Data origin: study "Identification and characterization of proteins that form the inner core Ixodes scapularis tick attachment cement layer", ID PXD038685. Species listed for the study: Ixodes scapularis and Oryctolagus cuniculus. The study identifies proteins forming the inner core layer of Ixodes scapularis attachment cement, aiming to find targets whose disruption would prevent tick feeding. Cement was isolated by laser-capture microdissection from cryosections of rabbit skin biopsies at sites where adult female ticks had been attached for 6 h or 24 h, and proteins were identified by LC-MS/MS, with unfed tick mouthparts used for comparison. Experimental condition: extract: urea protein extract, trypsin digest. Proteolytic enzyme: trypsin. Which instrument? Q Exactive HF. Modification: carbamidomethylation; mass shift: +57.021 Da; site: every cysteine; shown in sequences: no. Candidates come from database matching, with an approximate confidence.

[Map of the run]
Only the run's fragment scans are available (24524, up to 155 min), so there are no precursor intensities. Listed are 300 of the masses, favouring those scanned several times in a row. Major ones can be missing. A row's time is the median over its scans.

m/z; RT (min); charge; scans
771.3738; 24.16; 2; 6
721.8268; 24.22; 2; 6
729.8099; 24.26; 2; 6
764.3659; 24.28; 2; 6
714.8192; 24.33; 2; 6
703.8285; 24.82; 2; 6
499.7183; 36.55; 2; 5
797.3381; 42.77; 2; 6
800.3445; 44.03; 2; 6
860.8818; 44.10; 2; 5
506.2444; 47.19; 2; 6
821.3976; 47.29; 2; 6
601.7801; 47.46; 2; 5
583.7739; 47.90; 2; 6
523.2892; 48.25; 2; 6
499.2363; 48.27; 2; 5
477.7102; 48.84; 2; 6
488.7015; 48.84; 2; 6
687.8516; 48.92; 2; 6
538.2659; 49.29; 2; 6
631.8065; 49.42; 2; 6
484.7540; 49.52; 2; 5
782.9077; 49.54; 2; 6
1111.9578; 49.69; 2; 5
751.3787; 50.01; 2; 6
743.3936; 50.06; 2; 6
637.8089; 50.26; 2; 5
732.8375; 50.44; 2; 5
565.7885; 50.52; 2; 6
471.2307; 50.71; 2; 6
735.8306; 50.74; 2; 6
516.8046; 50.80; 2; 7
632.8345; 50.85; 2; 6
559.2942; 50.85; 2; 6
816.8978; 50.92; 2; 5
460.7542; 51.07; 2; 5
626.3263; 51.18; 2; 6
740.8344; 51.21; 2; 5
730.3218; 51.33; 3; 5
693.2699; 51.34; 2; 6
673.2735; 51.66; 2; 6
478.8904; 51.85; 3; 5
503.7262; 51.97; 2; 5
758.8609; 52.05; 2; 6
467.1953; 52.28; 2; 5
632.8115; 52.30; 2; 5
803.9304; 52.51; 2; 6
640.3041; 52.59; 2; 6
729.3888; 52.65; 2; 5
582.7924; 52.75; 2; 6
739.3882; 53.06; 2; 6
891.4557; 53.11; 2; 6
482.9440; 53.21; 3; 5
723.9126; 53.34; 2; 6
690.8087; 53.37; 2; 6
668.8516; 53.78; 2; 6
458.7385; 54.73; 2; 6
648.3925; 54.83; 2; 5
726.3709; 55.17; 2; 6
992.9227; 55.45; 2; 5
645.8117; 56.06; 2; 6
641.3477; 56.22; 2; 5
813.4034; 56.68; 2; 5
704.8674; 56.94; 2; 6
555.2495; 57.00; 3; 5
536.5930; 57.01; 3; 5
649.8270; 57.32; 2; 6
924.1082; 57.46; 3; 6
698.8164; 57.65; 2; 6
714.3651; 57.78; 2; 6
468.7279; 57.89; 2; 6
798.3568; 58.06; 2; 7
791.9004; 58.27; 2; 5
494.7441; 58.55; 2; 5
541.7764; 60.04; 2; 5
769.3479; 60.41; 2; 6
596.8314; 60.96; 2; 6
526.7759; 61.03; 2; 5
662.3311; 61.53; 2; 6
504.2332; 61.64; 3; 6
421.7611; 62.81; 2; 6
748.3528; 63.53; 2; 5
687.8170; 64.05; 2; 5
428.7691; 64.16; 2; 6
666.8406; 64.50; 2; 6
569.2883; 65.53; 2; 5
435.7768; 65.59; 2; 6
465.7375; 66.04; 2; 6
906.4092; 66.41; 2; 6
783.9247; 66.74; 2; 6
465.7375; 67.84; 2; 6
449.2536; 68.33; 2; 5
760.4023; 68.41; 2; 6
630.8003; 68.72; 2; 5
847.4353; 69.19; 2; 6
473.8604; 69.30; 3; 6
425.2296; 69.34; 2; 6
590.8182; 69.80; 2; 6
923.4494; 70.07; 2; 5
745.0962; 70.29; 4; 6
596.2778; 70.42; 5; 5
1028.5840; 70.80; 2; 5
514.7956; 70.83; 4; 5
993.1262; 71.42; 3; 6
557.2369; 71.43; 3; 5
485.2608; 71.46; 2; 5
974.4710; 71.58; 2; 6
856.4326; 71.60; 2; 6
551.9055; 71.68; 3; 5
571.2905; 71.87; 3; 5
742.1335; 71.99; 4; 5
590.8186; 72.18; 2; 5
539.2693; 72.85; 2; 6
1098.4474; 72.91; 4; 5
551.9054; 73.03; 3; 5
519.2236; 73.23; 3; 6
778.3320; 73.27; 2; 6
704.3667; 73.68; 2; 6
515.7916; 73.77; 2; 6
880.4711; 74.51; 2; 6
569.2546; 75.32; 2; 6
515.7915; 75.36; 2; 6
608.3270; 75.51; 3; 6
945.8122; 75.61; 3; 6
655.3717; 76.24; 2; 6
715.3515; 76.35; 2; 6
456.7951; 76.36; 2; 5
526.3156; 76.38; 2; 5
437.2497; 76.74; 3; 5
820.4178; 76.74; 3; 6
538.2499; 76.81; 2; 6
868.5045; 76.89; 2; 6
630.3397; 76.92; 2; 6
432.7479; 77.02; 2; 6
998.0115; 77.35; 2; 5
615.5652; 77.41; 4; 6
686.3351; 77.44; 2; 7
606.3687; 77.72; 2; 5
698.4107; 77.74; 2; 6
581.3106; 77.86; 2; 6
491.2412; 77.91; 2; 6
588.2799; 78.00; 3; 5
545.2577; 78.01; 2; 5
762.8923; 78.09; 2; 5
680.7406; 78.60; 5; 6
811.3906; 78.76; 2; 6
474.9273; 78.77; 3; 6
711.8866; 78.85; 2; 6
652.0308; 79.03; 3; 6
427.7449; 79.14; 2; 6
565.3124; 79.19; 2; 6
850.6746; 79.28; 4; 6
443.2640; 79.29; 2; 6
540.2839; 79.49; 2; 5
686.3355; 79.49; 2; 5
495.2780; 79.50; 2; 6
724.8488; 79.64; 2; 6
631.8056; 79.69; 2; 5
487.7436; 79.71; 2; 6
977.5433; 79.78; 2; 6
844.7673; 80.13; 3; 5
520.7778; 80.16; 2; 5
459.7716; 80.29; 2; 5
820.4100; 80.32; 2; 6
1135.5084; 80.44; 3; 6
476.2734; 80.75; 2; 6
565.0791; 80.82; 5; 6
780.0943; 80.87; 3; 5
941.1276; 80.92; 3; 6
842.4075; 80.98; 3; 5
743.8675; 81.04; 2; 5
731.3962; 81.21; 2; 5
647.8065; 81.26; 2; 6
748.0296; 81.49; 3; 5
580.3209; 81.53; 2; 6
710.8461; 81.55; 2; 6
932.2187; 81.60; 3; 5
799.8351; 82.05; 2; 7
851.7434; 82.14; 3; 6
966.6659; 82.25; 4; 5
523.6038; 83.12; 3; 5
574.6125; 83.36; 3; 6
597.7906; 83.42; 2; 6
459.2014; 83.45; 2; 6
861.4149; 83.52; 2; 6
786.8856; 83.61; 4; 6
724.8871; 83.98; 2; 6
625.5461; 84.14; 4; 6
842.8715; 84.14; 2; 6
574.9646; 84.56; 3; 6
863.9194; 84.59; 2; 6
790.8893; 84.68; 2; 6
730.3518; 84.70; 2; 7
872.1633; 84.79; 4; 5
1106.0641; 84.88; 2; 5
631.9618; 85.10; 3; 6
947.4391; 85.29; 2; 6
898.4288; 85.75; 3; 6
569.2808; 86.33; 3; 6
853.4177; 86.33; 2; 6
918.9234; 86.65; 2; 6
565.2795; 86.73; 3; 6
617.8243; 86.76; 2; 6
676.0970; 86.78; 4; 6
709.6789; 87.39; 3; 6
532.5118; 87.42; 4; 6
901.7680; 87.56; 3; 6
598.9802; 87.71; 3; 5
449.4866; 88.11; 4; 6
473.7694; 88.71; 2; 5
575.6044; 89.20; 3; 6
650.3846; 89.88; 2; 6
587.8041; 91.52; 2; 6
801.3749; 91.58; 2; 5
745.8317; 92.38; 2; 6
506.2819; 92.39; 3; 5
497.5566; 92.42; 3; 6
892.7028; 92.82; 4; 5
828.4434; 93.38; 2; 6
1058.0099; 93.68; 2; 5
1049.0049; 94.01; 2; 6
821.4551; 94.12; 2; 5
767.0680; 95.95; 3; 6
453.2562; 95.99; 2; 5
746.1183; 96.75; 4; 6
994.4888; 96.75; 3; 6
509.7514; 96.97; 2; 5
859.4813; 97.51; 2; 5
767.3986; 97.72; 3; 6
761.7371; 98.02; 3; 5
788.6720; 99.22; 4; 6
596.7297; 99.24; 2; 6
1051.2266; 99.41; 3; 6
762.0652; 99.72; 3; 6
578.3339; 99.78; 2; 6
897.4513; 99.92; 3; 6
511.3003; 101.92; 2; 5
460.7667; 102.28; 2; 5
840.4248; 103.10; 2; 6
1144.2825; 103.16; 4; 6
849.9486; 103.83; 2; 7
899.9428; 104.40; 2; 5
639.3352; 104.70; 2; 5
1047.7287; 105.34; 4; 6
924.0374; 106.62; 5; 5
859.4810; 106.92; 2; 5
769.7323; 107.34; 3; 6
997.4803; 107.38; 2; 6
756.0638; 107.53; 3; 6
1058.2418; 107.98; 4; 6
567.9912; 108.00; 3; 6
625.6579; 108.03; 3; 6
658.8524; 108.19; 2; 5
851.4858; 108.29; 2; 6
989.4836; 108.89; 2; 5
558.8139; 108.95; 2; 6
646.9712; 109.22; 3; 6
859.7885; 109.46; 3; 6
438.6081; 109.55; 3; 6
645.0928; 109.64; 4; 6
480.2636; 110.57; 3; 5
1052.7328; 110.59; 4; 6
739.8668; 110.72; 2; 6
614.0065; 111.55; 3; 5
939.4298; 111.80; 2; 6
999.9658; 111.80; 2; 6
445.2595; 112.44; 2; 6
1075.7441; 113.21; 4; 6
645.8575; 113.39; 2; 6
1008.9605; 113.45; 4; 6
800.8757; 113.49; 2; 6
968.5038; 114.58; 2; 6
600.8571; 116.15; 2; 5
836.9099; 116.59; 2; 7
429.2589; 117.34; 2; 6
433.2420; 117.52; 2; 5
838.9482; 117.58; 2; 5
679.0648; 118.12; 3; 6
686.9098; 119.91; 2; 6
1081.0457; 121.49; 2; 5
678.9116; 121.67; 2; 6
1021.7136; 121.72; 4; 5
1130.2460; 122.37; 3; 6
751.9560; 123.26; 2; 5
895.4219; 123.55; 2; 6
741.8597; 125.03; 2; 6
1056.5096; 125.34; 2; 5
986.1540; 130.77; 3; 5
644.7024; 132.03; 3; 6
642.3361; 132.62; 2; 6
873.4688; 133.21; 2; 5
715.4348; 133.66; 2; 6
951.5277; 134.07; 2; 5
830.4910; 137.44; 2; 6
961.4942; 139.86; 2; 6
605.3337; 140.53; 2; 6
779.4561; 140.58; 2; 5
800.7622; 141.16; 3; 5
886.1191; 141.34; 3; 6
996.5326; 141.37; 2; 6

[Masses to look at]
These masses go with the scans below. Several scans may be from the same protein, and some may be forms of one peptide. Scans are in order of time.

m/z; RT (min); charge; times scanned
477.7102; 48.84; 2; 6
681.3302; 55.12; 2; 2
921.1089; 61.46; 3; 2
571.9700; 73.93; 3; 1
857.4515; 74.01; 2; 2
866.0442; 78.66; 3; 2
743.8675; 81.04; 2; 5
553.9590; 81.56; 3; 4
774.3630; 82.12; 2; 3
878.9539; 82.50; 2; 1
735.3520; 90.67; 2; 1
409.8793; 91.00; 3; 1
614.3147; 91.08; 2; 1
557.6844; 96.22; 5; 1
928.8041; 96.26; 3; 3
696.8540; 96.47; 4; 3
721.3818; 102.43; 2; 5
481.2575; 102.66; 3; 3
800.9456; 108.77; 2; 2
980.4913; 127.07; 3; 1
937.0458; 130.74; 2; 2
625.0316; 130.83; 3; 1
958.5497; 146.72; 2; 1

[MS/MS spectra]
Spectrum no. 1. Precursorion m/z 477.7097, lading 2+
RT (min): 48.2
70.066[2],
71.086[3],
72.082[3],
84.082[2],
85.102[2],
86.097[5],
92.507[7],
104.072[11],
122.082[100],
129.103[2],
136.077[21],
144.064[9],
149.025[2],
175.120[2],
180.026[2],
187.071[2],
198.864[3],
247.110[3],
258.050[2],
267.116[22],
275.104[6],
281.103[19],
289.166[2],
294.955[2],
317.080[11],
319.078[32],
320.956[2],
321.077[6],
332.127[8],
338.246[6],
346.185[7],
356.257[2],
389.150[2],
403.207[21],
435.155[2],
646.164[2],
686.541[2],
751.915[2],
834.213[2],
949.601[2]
Best match: (ac)-M(ox)QFSGGNR, probability 30%
Labelled peaks: {"175.120": "y1", "289.166": "y2", "346.185": "y3", "403.207": "y4"}

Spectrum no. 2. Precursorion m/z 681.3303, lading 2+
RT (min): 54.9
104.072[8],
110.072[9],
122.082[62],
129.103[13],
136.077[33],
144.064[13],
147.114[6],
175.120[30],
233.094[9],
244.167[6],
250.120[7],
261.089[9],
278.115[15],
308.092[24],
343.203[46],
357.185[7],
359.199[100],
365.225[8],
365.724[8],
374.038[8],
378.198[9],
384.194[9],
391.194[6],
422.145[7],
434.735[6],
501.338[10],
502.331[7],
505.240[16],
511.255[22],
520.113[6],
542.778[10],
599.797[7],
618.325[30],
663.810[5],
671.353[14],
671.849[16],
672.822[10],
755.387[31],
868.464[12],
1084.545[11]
Best match: YNSELHLNTDR, probability 99%
Labelled peaks: {"110.072": "immonium H", "136.077": "immonium Y", "175.120": "y1", "250.120": "a2", "261.089": "b2-17", "278.115": "b2", "378.198": "y6^2+", "391.194": "y3", "434.735": "y7^2+", "505.240": "y4", "542.778": "y9^2+", "599.797": "y10^2+", "618.325": "y5", "672.822": "parent-17^2+", "755.387": "y6", "868.464": "y7", "1084.545": "y9"}

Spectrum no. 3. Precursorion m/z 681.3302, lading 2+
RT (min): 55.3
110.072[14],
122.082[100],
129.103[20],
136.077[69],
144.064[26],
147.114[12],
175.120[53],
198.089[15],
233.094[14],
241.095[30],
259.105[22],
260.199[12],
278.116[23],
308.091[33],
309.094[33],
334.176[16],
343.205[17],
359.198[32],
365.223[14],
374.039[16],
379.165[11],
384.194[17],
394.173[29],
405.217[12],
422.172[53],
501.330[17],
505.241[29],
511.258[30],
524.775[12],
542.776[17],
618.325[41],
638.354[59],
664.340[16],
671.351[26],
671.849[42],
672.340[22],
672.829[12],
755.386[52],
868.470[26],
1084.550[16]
The same precursor as scan 2 and at about the same time. The peaks in common include scan 2's b2, y1, y4, y5, y6, y7, y9 and y9^2+.
Best match: YNSELHLNTDR, probability 99%
Labelled peaks: {"110.072": "immonium H", "136.077": "immonium Y", "175.120": "y1", "278.116": "b2", "505.241": "y4", "542.776": "y9^2+", "618.325": "y5", "755.386": "y6", "868.470": "y7", "1084.550": "y9"}

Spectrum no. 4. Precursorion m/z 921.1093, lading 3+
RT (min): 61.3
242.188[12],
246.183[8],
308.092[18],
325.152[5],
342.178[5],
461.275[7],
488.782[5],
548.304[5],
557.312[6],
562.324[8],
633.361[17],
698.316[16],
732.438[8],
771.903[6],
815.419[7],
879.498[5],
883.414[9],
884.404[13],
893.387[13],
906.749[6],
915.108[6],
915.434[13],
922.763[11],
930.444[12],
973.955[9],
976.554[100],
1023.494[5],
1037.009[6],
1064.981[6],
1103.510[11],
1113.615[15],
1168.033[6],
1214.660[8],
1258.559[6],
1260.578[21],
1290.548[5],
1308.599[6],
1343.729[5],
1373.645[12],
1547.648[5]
Best match: IKGQECVDCEAQETHPFVATSQVK, probability 75%
Labelled peaks: {"242.188": "b2", "246.183": "y2", "461.275": "y4", "488.782": "y9^2+", "548.304": "y10-18^2+", "557.312": "y10^2+", "562.324": "y5", "633.361": "y6", "732.438": "y7", "771.903": "y14^2+", "815.419": "b7", "879.498": "y8", "883.414": "y23^3+", "893.387": "b15^2+", "915.108": "parent-18^3+", "915.434": "parent-17^3+", "930.444": "b8", "973.955": "y17^2+", "976.554": "y9", "1023.494": "y18^2+", "1064.981": "b18^2+", "1103.510": "y19^2+", "1113.615": "y10", "1168.033": "y20^2+", "1214.660": "y11", "1258.559": "b22^2+", "1260.578": "y22^2+", "1290.548": "b11", "1547.648": "b13"}

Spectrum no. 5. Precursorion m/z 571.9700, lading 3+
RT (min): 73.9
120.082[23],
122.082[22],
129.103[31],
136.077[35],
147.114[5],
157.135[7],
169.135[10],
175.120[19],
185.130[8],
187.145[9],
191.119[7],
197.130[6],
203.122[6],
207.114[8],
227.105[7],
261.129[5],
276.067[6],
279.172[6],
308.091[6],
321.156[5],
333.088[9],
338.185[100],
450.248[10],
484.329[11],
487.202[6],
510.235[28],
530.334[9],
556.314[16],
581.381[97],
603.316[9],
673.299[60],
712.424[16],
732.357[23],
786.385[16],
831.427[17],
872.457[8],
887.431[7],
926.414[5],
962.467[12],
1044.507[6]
Best match: VKQTLQETLYGDYR, probability 99%
Labelled peaks: {"136.077": "immonium Y", "175.120": "y1", "321.156": "y2-17", "338.185": "y2", "510.235": "y4", "673.299": "y5", "786.385": "y6", "887.431": "y7"}
Likely also present: VGDCMPPVLR (2+, m/z 572.29): y4 484.329, y5 581.381, y6 712.424, y7 872.457, y9 1044.507

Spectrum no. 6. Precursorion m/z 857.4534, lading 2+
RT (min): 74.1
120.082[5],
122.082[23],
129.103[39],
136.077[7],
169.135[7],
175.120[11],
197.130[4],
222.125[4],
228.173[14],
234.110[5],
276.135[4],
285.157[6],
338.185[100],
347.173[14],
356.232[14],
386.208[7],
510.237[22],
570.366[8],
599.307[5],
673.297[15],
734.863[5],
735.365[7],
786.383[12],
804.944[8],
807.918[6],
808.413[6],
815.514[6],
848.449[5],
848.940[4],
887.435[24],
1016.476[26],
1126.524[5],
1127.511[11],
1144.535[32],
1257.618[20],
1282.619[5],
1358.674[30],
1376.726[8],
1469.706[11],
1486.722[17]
Same neutral mass as scan 5, at another charge and at about the same time. Recurring here: that scan's y1, y2, y4, y5, y6 and y7.
Best match: VKQTLQETLYGDYR, probability 99%
Labelled peaks: {"136.077": "immonium Y", "175.120": "y1", "228.173": "b2", "338.185": "y2", "356.232": "b3", "510.237": "y4", "570.366": "b5", "673.297": "y5", "734.863": "y12-18^2+", "735.365": "y12-17^2+", "786.383": "y6", "807.918": "y13^2+", "808.413": "y13^2+ isotope", "848.449": "parent-18^2+", "848.940": "parent-17^2+", "887.435": "y7", "1016.476": "y8", "1126.524": "y9-18", "1127.511": "y9-17", "1144.535": "y9", "1257.618": "y10", "1358.674": "y11", "1376.726": "b12", "1469.706": "y12-17", "1486.722": "y12"}

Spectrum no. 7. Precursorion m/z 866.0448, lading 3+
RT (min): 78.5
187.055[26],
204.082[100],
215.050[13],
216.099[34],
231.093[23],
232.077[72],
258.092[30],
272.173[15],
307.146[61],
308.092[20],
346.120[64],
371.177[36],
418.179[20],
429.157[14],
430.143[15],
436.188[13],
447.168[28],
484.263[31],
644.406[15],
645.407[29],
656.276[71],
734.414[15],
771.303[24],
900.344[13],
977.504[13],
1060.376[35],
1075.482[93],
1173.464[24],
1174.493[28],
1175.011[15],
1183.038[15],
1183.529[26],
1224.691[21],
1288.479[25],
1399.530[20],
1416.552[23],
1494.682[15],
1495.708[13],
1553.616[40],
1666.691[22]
Best match: CANTPCIILHQDICEDGYECK, probability 99%
Labelled peaks: {"204.082": "a2", "216.099": "NT internal", "232.077": "b2", "258.092": "PC internal", "307.146": "y2", "346.120": "b3", "371.177": "PCI internal", "418.179": "y3-18", "429.157": "b4-18", "430.143": "b4-17", "436.188": "y3", "447.168": "b4", "484.263": "PCII internal", "656.276": "y5", "771.303": "y6", "900.344": "y7", "1060.376": "y8", "1075.482": "y17^2+", "1173.464": "y9", "1183.038": "y19^2+", "1288.479": "y10", "1399.530": "y11-17", "1416.552": "y11", "1553.616": "y12", "1666.691": "y13"}

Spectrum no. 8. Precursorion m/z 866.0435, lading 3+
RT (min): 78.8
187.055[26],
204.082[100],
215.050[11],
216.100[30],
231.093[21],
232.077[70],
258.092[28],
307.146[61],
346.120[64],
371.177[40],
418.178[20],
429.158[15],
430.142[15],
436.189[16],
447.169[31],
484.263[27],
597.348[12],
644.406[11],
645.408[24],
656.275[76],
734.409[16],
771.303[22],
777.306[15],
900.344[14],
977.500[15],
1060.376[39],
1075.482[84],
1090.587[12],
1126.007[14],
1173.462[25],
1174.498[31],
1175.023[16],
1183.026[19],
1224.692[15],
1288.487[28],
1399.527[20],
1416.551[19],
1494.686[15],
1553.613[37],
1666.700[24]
Same precursor as scan 7 and at about the same time. Shared peaks include that scan's y8, y9, y10, y11, y12, y13, y17^2+ and y19^2+.
Best match: CANTPCIILHQDICEDGYECK, probability 99%
Labelled peaks: {"204.082": "a2", "216.100": "NT internal", "232.077": "b2", "258.092": "PC internal", "307.146": "y2", "346.120": "b3", "371.177": "PCI internal", "418.178": "y3-18", "429.158": "b4-18", "430.142": "b4-17", "436.189": "y3", "447.169": "b4", "484.263": "PCII internal", "597.348": "PCIIL internal", "656.275": "y5", "734.409": "PCIILH internal", "771.303": "y6", "777.306": "y12^2+", "900.344": "y7", "1060.376": "y8", "1075.482": "y17^2+", "1126.007": "y18^2+", "1173.462": "y9", "1183.026": "y19^2+", "1288.487": "y10", "1399.527": "y11-17", "1416.551": "y11", "1553.613": "y12", "1666.700": "y13"}

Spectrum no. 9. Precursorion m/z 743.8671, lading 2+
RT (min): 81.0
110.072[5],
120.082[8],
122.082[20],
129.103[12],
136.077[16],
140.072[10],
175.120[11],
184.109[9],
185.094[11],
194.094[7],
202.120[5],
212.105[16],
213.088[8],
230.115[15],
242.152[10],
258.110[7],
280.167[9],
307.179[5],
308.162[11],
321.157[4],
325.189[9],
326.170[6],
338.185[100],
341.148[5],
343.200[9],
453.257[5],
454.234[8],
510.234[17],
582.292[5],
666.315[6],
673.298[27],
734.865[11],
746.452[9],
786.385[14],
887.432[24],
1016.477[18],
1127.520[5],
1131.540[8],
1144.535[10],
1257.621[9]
Relative to scan 5, this peptide measures about 227.17 Da lighter. The peaks in common include that scan's y1, y2, y4, y5, y6 and y7.
Best match: QTLQETLYGDYR, probability 99%
Labelled peaks: {"136.077": "immonium Y", "175.120": "y1", "202.120": "a2", "212.105": "b2-18", "213.088": "b2-17", "230.115": "b2", "242.152": "LQ internal", "258.110": "QE internal", "321.157": "y2-17", "325.189": "b3-18", "326.170": "b3-17", "338.185": "y2", "343.200": "b3", "454.234": "b4-17", "510.234": "y4", "582.292": "b5-18", "673.298": "y5", "734.865": "parent-18^2+", "786.385": "y6", "887.432": "y7", "1016.477": "y8", "1131.540": "b10-18", "1144.535": "y9", "1257.621": "y10"}

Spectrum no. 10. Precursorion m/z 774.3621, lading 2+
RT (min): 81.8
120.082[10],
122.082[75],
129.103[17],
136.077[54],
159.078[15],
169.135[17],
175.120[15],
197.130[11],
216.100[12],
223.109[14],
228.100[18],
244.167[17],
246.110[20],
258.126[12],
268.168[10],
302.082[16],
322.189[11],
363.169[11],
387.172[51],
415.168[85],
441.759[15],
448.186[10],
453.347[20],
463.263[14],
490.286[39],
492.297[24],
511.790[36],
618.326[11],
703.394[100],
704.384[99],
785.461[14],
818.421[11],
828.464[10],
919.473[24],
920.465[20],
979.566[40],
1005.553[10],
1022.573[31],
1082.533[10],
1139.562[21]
Best match: TGSYGYTDPNGLFR, probability 99%
Labelled peaks: {"120.082": "immonium F", "136.077": "immonium Y", "159.078": "b2", "175.120": "y1", "228.100": "b3-18", "246.110": "b3", "322.189": "y2", "448.186": "b5-18", "492.297": "y4", "703.394": "y6", "818.421": "y7", "919.473": "y8", "1082.533": "y9", "1139.562": "y10"}

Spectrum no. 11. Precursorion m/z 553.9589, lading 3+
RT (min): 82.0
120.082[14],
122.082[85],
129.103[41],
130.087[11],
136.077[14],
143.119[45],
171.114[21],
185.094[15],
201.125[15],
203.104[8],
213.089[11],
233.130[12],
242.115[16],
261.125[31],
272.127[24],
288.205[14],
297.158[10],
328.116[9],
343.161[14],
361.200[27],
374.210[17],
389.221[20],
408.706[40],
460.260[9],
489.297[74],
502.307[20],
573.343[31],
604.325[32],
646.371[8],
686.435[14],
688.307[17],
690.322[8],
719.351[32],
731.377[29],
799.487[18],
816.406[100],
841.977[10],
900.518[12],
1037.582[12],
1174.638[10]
Best match: unidentified

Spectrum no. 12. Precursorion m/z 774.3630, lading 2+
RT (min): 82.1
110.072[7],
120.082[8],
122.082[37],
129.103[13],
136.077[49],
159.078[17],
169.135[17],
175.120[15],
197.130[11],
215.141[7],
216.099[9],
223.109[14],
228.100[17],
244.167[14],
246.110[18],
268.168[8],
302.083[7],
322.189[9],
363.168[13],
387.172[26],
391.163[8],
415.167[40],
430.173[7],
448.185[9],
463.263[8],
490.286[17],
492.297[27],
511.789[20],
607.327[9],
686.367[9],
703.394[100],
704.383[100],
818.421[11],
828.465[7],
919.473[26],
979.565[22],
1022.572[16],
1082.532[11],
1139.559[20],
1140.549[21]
Same precursor as scan 10 and at about the same time. Shared peaks include that scan's y1, y2, y4, y6, y7, y8, y9 and y10.
Best match: TGSYGYTDPNGLFR, probability 99%
Labelled peaks: {"120.082": "immonium F", "136.077": "immonium Y", "159.078": "b2", "175.120": "y1", "228.100": "b3-18", "246.110": "b3", "322.189": "y2", "391.163": "b4-18", "448.185": "b5-18", "492.297": "y4", "686.367": "y6-17", "703.394": "y6", "818.421": "y7", "919.473": "y8", "1082.532": "y9", "1139.559": "y10"}

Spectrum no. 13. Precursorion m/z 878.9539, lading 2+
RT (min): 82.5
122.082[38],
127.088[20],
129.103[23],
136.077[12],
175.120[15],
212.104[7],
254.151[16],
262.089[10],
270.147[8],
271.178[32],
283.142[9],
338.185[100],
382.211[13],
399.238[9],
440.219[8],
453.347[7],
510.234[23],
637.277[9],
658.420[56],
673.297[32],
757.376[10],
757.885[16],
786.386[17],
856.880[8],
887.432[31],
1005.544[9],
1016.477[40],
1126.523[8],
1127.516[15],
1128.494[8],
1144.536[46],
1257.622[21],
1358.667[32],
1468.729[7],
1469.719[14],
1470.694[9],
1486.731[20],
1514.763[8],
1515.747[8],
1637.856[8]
Compared with scan 6, this peptide measures about 43.00 Da heavier. The peaks in common include scan 6's y5, y6, y7, y8, y9, y10, y11 and y12. Shifted by that mass: scan 6's b2 to 271.178, b3 to 399.238.
Best match: VK(carb)QTLQETLYGDYR, probability 60%; else (carb)-VKQTLQETLYGDYR, probability 25%
The doubt is over which residue is modified.
Labelled peaks (first sequence): {"136.077": "immonium Y", "175.120": "y1", "254.151": "b2-17", "271.178": "b2", "338.185": "y2", "382.211": "b3-17", "399.238": "b3", "510.234": "y4", "673.297": "y5", "786.386": "y6", "887.432": "y7", "1016.477": "y8", "1126.523": "y9-18", "1127.516": "y9-17", "1144.536": "y9", "1257.622": "y10", "1358.667": "y11", "1468.729": "y12-18", "1486.731": "y12"}

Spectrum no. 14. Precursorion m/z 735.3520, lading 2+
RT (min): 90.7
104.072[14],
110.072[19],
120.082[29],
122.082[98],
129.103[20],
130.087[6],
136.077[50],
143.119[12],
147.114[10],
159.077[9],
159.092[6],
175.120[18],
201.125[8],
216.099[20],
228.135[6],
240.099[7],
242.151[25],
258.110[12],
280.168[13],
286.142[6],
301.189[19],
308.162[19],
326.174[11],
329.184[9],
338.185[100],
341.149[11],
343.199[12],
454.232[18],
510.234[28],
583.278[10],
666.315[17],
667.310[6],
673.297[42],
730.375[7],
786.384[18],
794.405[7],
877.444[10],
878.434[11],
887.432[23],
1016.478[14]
Against scan 9, this peptide measures about 17.03 Da lighter. The peaks in common include scan 9's y1, y2, y4, y5, y6, y7 and y8. Shifted by that mass: scan 9's b3 to 326.174.
Best match: (pyro)-QTLQETLYGDYR, probability 99%
Labelled peaks: {"136.077": "immonium Y", "175.120": "y1", "240.099": "QE-18 internal", "242.151": "LQ internal", "258.110": "QE internal", "308.162": "b3-18", "326.174": "b3", "338.185": "y2", "343.199": "TLQ internal", "454.232": "b4", "510.234": "y4", "583.278": "b5", "666.315": "b6-18", "673.297": "y5", "786.384": "y6", "887.432": "y7", "1016.478": "y8"}

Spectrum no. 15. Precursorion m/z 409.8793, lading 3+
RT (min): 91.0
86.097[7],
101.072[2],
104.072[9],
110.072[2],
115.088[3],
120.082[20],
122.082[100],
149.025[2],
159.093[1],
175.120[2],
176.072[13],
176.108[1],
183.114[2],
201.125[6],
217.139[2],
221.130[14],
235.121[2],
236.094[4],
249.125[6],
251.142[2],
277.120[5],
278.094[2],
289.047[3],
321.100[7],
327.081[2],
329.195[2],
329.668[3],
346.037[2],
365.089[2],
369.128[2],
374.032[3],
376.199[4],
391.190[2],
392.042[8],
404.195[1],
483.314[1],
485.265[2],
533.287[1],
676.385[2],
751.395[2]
Best match: no peptide assigned

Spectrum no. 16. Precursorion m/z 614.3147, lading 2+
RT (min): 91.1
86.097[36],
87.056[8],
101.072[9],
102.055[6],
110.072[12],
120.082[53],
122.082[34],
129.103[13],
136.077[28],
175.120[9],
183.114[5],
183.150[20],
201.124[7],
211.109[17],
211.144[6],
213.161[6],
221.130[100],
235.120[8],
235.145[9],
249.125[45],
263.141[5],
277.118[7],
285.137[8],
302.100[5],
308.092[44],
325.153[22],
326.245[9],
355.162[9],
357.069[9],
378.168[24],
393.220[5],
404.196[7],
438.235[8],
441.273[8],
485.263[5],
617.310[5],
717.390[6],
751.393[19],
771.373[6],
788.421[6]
Best match: not identified

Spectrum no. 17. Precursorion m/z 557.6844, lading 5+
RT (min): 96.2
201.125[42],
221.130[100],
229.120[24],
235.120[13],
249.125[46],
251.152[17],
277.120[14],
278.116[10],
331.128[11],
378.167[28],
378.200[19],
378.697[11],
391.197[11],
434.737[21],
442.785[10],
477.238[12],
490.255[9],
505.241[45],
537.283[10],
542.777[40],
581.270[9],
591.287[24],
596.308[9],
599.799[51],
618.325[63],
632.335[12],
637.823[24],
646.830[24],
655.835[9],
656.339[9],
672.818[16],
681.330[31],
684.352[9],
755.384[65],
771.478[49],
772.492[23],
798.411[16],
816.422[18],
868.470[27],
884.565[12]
Compared with scan 2, the neutral mass is about 1422.74 Da heavier. Recurring here: that scan's y4, y5, y6, y6^2+, y7, y7^2+, y9^2+ and y10^2+.
Best match: TFEVPHLHFTTLYNSELHLNTDR, probability 99%
Labelled peaks: {"201.125": "EV-28 internal", "221.130": "a2", "229.120": "EV internal", "235.120": "PH internal", "249.125": "b2", "251.152": "HL internal", "277.120": "FE internal", "278.116": "YN internal", "331.128": "NSE internal", "378.167": "b3", "378.200": "y6^2+", "391.197": "y3", "434.737": "y7^2+", "477.238": "b4", "490.255": "y8-18^2+", "505.241": "y4", "542.777": "y9^2+", "591.287": "y10-17^2+", "596.308": "b10-18^2+", "599.799": "y10^2+", "618.325": "y5", "632.335": "PHLHF internal", "646.830": "b11-18^2+", "655.835": "b11^2+", "656.339": "b11^2+ isotope", "672.818": "y11-17^2+", "681.330": "y11^2+", "755.384": "y6", "868.470": "y7"}

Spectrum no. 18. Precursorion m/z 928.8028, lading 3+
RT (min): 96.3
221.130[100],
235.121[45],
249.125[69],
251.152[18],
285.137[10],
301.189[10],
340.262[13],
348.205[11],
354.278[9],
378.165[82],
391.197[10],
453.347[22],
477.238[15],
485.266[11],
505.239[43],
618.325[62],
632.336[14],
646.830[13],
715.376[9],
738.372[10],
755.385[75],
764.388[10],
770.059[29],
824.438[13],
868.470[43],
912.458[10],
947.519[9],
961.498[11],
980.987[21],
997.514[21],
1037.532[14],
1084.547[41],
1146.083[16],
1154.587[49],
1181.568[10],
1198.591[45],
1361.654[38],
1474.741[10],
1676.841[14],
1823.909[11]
The same neutral mass as scan 17, in a different charge state and at about the same time. Shared peaks include that scan's b2, b3, b4, y3, y4, y5, y6 and y7.
Best match: TFEVPHLHFTTLYNSELHLNTDR, probability 99%
Labelled peaks: {"221.130": "a2", "235.121": "PH internal", "249.125": "b2", "251.152": "HL internal", "285.137": "HF internal", "348.205": "PHL internal", "378.165": "b3", "391.197": "y3", "477.238": "b4", "485.266": "PHLH internal", "505.239": "y4", "618.325": "y5", "632.336": "PHLHF internal", "646.830": "b11-18^2+", "755.385": "y6", "824.438": "b7", "868.470": "y7", "912.458": "y15^2+", "961.498": "b8", "980.987": "y16^2+", "997.514": "y8", "1037.532": "y17^2+", "1084.547": "y9", "1146.083": "y19-17^2+", "1154.587": "y19^2+", "1181.568": "y10-17", "1198.591": "y10", "1361.654": "y11", "1474.741": "y12", "1676.841": "y14", "1823.909": "y15"}

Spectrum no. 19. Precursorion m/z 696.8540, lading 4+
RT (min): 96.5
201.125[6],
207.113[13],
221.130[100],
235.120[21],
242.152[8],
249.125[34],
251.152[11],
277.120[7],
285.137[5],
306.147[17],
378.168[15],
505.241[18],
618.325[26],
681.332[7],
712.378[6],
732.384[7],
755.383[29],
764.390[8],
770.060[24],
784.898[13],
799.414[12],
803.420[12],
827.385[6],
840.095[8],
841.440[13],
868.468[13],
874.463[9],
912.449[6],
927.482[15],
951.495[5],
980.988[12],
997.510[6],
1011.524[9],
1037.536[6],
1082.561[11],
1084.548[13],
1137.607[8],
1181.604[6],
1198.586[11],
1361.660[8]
Same neutral mass as scan 18, at another charge and at about the same time. Recurring here: that scan's y7, y8, y9, y10, y11, y15^2+, y16^2+ and y17^2+.
Best match: TFEVPHLHFTTLYNSELHLNTDR, probability 99%
Labelled peaks: {"221.130": "a2", "235.120": "PH internal", "249.125": "b2", "251.152": "HL internal", "277.120": "FE internal", "285.137": "HF internal", "378.168": "b3", "505.241": "y4", "618.325": "y5", "681.332": "y11^2+", "712.378": "b12^2+", "755.383": "y6", "770.060": "y19^3+", "784.898": "b13-18^2+", "868.468": "y7", "912.449": "y15^2+", "980.988": "y16^2+", "997.510": "y8", "1037.536": "y17^2+", "1084.548": "y9", "1198.586": "y10", "1361.660": "y11"}

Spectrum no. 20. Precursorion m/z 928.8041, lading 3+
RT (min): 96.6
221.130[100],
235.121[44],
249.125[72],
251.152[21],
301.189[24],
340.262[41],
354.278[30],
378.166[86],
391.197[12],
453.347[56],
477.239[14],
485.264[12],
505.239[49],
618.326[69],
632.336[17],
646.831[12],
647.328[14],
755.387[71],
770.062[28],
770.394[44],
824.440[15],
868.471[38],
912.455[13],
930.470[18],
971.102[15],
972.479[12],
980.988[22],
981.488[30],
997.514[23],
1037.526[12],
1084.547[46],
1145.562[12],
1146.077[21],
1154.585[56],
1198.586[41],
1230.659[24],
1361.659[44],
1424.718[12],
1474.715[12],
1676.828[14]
The same neutral mass as scan 19, in a different charge state and at about the same time. Recurring here: that scan's y7, y8, y9, y10, y11, y15^2+, y16^2+ and y17^2+.
Best match: TFEVPHLHFTTLYNSELHLNTDR, probability 99%
Labelled peaks: {"221.130": "a2", "235.121": "PH internal", "249.125": "b2", "251.152": "HL internal", "378.166": "b3", "391.197": "y3", "477.239": "b4", "485.264": "PHLH internal", "505.239": "y4", "618.326": "y5", "632.336": "PHLHF internal", "646.831": "b11-18^2+", "647.328": "b11-18^2+ isotope", "755.387": "y6", "824.440": "b7", "868.471": "y7", "912.455": "y15^2+", "972.479": "y16-17^2+", "980.988": "y16^2+", "981.488": "y16^2+ isotope", "997.514": "y8", "1037.526": "y17^2+", "1084.547": "y9", "1146.077": "y19-17^2+", "1154.585": "y19^2+", "1198.586": "y10", "1361.659": "y11", "1676.828": "y14"}

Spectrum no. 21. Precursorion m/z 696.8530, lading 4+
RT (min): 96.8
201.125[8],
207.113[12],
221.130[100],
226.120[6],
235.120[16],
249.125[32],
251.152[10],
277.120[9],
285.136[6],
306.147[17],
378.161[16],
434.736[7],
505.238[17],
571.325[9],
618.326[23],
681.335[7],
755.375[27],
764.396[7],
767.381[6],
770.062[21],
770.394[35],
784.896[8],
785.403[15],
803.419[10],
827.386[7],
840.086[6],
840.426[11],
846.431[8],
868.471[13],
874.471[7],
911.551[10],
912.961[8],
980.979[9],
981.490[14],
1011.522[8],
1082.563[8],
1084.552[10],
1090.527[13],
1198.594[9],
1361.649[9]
The same neutral mass as scan 17, at another charge. The peaks in common include that scan's b2, b3, y4, y5, y6, y7, y7^2+ and y11^2+.
Best match: TFEVPHLHFTTLYNSELHLNTDR, probability 99%
Labelled peaks: {"221.130": "a2", "235.120": "PH internal", "249.125": "b2", "251.152": "HL internal", "277.120": "FE internal", "285.136": "HF internal", "378.161": "b3", "434.736": "y7^2+", "505.238": "y4", "618.326": "y5", "681.335": "y11^2+", "755.375": "y6", "770.062": "y19^3+", "770.394": "y19^3+ isotope", "784.896": "b13-18^2+", "868.471": "y7", "980.979": "y16^2+", "1084.552": "y9", "1090.527": "b9-18", "1198.594": "y10", "1361.649": "y11"}

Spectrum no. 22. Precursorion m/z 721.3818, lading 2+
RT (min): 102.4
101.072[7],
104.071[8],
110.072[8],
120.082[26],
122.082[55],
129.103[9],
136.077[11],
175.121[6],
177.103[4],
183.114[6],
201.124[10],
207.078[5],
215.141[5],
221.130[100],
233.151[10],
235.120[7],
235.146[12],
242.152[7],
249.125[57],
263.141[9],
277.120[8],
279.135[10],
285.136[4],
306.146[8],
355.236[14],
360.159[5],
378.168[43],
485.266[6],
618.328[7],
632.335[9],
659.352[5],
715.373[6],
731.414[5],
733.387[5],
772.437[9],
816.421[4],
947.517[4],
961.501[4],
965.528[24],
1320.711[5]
Compared with scan 18, this peptide measures about 1342.64 Da lighter. Shared peaks include that scan's b2, b3 and b8.
Best match: TFEVPHLHFTTL, probability 99%
Labelled peaks: {"110.072": "immonium H", "120.082": "immonium F", "215.141": "y2-18", "221.130": "a2", "233.151": "y2", "235.120": "PH internal", "249.125": "b2", "277.120": "FE internal", "285.136": "HF internal", "360.159": "b3-18", "378.168": "b3", "485.266": "PHLH internal", "618.328": "y5", "632.335": "PHLHF internal", "731.414": "y6", "733.387": "PHLHFT internal", "947.517": "y8-18", "961.501": "b8", "965.528": "y8"}

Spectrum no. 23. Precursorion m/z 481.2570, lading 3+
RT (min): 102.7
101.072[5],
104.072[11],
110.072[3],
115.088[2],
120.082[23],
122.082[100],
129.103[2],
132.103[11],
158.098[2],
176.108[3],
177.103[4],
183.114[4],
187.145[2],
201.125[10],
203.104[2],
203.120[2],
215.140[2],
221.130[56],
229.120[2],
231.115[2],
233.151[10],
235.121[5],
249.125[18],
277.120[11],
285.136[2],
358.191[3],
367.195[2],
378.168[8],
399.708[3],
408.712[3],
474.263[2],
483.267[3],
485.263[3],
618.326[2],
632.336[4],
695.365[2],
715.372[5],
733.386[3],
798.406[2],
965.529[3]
The same neutral mass as scan 22, at another charge and at about the same time. Shared peaks include scan 22's b2, b3, y2, y5 and y8.
Best match: TFEVPHLHFTTL, probability 99%
Labelled peaks: {"110.072": "immonium H", "120.082": "immonium F", "132.103": "y1", "201.125": "EV-28 internal", "203.104": "TT internal", "215.140": "y2-18", "221.130": "a2", "229.120": "EV internal", "231.115": "b2-18", "233.151": "y2", "235.121": "PH internal", "249.125": "b2", "277.120": "FE internal", "285.136": "HF internal", "378.168": "b3", "474.263": "y8-18^2+", "483.267": "y8^2+", "485.263": "PHLH internal", "618.326": "y5", "632.336": "PHLHF internal", "733.386": "PHLHFT internal", "965.529": "y8"}

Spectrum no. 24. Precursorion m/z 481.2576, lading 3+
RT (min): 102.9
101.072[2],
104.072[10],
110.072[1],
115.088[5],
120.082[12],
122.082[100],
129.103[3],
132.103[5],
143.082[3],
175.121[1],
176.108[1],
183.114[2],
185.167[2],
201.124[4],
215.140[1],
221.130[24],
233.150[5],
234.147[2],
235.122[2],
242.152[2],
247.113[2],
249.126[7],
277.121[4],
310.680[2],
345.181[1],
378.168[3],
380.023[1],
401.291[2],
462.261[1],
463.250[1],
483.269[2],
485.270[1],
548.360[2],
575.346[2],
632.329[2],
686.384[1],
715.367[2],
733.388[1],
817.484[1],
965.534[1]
Same precursor as scan 23 and at about the same time. The peaks in common include scan 23's b2, b3, y1, y2, y8 and y8^2+.
Best match: TFEVPHLHFTTL, probability 80%
Labelled peaks: {"110.072": "immonium H", "120.082": "immonium F", "132.103": "y1", "215.140": "y2-18", "221.130": "a2", "233.150": "y2", "249.126": "b2", "378.168": "b3", "463.250": "y4-18", "483.269": "y8^2+", "733.388": "PHLHFT internal", "965.534": "y8"}

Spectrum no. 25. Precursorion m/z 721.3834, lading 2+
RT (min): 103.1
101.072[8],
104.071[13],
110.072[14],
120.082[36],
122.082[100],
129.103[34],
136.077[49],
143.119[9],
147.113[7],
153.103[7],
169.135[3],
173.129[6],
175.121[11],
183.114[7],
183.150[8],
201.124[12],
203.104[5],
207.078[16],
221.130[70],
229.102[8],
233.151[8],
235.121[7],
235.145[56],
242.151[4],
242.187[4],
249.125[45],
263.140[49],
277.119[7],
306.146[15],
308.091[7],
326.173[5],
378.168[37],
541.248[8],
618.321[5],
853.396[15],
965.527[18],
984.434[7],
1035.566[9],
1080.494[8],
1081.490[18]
Same neutral mass as scan 23, in a different charge state and at about the same time. The peaks in common include that scan's b2, b3, y2 and y8.
Best match: TFEVPHLHFTTL, probability 60%
Labelled peaks: {"110.072": "immonium H", "120.082": "immonium F", "221.130": "a2", "233.151": "y2", "249.125": "b2", "326.173": "EVP internal", "378.168": "b3", "965.527": "y8"}

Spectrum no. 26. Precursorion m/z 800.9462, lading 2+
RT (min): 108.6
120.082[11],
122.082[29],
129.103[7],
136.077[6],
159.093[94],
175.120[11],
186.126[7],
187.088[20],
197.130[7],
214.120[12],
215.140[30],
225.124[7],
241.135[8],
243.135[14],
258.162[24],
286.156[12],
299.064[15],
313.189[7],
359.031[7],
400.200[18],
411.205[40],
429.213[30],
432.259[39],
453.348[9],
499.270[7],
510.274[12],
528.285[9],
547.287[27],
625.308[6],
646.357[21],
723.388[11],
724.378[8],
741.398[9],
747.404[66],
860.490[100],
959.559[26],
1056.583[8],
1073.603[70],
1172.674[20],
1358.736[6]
Best match: EIWVNVLTVDSVAR, probability 99%
Labelled peaks: {"159.093": "immonium W", "175.120": "y1", "186.126": "VN-28 internal", "214.120": "VN internal", "215.140": "a2", "225.124": "b2-18", "243.135": "b2", "258.162": "WV-28 internal", "286.156": "WV internal", "313.189": "VNV internal", "400.200": "WVN internal", "411.205": "b3-18", "429.213": "b3", "432.259": "y4", "499.270": "WVNV internal", "510.274": "b4-18", "528.285": "b4", "547.287": "y5", "625.308": "b5-17", "646.357": "y6", "723.388": "b6-18", "724.378": "b6-17", "741.398": "b6", "747.404": "y7", "860.490": "y8", "959.559": "y9", "1056.583": "y10-17", "1073.603": "y10", "1172.674": "y11"}

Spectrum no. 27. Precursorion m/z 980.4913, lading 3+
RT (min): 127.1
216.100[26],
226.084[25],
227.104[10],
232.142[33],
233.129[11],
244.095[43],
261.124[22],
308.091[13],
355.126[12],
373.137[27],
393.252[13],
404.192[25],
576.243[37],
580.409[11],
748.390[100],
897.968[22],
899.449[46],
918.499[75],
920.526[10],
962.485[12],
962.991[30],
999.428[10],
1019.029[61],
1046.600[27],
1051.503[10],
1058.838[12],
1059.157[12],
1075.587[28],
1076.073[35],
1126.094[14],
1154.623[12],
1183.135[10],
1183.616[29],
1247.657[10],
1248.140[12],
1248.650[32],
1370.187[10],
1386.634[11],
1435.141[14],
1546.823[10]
Best match: AMNEENTILEFTEEELKGLPEEFVK, probability 90%
Labelled peaks: {"216.100": "NT internal", "226.084": "NE-18 internal", "227.104": "PE internal", "244.095": "NE internal", "355.126": "NEE-18 internal", "373.137": "NEE internal", "393.252": "y3", "748.390": "y6", "897.968": "y15^2+", "918.499": "y8", "962.485": "y16^2+", "999.428": "b9-17", "1019.029": "y17^2+", "1046.600": "y9", "1075.587": "y18^2+", "1126.094": "y19^2+", "1183.135": "y20^2+", "1247.657": "y21^2+", "1546.823": "y13"}

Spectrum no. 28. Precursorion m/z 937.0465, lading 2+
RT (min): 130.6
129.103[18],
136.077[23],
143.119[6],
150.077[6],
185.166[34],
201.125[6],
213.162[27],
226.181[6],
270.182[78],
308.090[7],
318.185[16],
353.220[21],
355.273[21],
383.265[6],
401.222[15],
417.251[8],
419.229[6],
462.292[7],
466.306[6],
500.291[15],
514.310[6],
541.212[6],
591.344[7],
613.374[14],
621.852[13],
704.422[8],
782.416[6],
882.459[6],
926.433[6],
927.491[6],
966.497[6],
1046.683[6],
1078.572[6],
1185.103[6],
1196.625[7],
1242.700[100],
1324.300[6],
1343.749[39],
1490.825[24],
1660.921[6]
Best match: IVGLFTPAEQLLETTLK, probability 99%
Labelled peaks: {"129.103": "y1-18", "185.166": "a2", "213.162": "b2", "270.182": "b3", "318.185": "GLF internal", "355.273": "a4", "383.265": "b4", "417.251": "VGLF internal", "419.229": "GLFT internal", "462.292": "y4", "591.344": "y5", "613.374": "b6-18", "621.852": "y11^2+", "704.422": "y6", "1242.700": "y11", "1343.749": "y12", "1490.825": "y13", "1660.921": "y15"}

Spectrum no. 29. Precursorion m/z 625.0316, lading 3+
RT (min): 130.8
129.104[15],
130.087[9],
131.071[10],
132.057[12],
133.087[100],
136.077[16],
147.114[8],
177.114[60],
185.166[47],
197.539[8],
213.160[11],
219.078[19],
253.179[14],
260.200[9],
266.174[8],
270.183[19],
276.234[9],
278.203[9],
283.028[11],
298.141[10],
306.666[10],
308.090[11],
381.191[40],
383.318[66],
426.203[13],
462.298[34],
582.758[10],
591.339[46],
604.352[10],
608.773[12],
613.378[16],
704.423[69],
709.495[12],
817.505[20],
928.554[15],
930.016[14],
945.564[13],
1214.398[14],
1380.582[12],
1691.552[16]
Same neutral mass as scan 28, at another charge and at about the same time. Shared peaks include scan 28's b2, b3, y4, y5 and y6.
Best match: IVGLFTPAEQLLETTLK, probability 99%
Labelled peaks: {"129.104": "y1-18", "130.087": "y1-17", "147.114": "y1", "185.166": "a2", "213.160": "b2", "260.200": "y2", "270.183": "b3", "298.141": "PAE internal", "426.203": "PAEQ internal", "462.298": "y4", "591.339": "y5", "613.378": "b6-18", "704.423": "y6", "817.505": "y7", "928.554": "y8-17", "945.564": "y8"}

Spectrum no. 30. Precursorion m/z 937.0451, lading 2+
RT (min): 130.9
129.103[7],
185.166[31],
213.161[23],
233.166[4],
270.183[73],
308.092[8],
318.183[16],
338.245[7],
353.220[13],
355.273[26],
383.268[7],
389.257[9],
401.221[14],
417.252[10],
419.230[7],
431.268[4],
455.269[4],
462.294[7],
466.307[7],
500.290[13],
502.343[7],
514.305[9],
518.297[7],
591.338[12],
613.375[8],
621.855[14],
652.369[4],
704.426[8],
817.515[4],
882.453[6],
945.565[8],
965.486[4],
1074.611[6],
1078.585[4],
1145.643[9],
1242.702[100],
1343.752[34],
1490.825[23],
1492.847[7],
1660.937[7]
Same neutral mass as scan 29, at another charge and at about the same time. Shared peaks include that scan's b2, b3, y4, y5, y6, y7 and y8.
Best match: IVGLFTPAEQLLETTLK, probability 99%
Labelled peaks: {"129.103": "y1-18", "185.166": "a2", "213.161": "b2", "270.183": "b3", "318.183": "GLF internal", "355.273": "a4", "383.268": "b4", "417.252": "VGLF internal", "419.230": "GLFT internal", "462.294": "y4", "591.338": "y5", "613.375": "b6-18", "621.855": "y11^2+", "652.369": "PAEQLL internal", "704.426": "y6", "817.515": "y7", "945.565": "y8", "1074.611": "y9", "1145.643": "y10", "1242.702": "y11", "1343.752": "y12", "1490.825": "y13", "1660.937": "y15"}

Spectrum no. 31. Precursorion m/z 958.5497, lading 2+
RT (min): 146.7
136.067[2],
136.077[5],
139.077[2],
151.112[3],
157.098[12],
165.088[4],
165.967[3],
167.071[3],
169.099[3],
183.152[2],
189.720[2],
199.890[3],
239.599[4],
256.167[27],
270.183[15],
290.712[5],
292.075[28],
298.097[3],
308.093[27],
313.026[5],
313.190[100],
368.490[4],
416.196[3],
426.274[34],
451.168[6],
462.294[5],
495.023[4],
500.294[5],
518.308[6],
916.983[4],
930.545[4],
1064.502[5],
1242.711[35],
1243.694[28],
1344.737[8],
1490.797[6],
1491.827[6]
Best match: (carb)-IVGLFTPAEQLLETTLK, probability 40%
Labelled peaks: {"157.098": "b1", "169.099": "PA internal", "256.167": "b2", "270.183": "VGL internal", "313.190": "b3", "426.274": "b4", "462.294": "y4", "1242.711": "y11"}

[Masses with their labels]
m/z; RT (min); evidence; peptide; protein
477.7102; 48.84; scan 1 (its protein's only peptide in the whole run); (ac)-M(ox)QFSGGNR (only a guess); PRIM2, if the peptide is right (rests on one peptide)
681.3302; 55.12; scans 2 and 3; YNSELHLNTDR; Putative cytotoxin-like protein (A0A4D5RLQ6)
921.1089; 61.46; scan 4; IKGQECVDCEAQETHPFVATSQVK (uncertain); -
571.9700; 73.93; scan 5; VKQTLQETLYGDYR; Putative cytotoxin-like protein (A0A4D5RLQ6)
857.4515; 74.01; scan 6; VKQTLQETLYGDYR; Putative cytotoxin-like protein (A0A4D5RLQ6)
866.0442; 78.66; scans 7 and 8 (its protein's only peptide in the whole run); CANTPCIILHQDICEDGYECK; Putative insulin growth factor binding protein (A0A4D5RRE8) (rests on one peptide)
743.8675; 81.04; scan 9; QTLQETLYGDYR; Putative cytotoxin-like protein (A0A4D5RLQ6)
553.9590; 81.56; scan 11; unassigned; -
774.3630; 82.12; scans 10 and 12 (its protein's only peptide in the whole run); TGSYGYTDPNGLFR; Cuticle protein, putative (B7QD79) (rests on one peptide)
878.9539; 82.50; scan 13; VK(carb)QTLQETLYGDYR (site uncertain); Putative cytotoxin-like protein (A0A4D5RLQ6)
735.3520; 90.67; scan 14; (pyro)-QTLQETLYGDYR; Putative cytotoxin-like protein (A0A4D5RLQ6)
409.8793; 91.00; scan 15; unassigned; -
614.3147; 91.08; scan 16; unassigned; -
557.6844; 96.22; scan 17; TFEVPHLHFTTLYNSELHLNTDR; Putative cytotoxin-like protein (A0A4D5RLQ6)
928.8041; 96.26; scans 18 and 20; TFEVPHLHFTTLYNSELHLNTDR; Putative cytotoxin-like protein (A0A4D5RLQ6)
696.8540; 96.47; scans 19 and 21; TFEVPHLHFTTLYNSELHLNTDR; Putative cytotoxin-like protein (A0A4D5RLQ6)
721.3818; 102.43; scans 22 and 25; TFEVPHLHFTTL; Putative cytotoxin-like protein (A0A4D5RLQ6)
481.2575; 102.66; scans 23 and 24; TFEVPHLHFTTL; Putative cytotoxin-like protein (A0A4D5RLQ6)
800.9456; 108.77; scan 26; EIWVNVLTVDSVAR; Putative cytotoxin-like protein (A0A4D5RLQ6)
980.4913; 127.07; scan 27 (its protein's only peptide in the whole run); AMNEENTILEFTEEELKGLPEEFVK; Putative thimet oligopeptidase (A0A4D5RMP2) (rests on one peptide)
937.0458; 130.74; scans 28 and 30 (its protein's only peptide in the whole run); IVGLFTPAEQLLETTLK; Putative glutamate receptor ionotropic kainate 2-like protein (A0A4D5RK39) (rests on one peptide)
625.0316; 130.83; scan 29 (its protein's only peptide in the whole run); IVGLFTPAEQLLETTLK; Putative glutamate receptor ionotropic kainate 2-like protein (A0A4D5RK39) (rests on one peptide)
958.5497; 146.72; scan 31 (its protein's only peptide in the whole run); (carb)-IVGLFTPAEQLLETTLK (only a guess); Putative glutamate receptor ionotropic kainate 2-like protein (A0A4D5RK39), if the peptide is right (rests on one peptide)

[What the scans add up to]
- Scans 2, 3, 5, 6, 9, 13, 14, 17, 18, 19, 20, 21, 22, 23 and 26: 6 peptides of Putative cytotoxin-like protein (A0A4D5RLQ6). These scans cover residues 130-143, 158-180 and 192-205 of its 220 residues. Scans 24 and 25 may belong here too.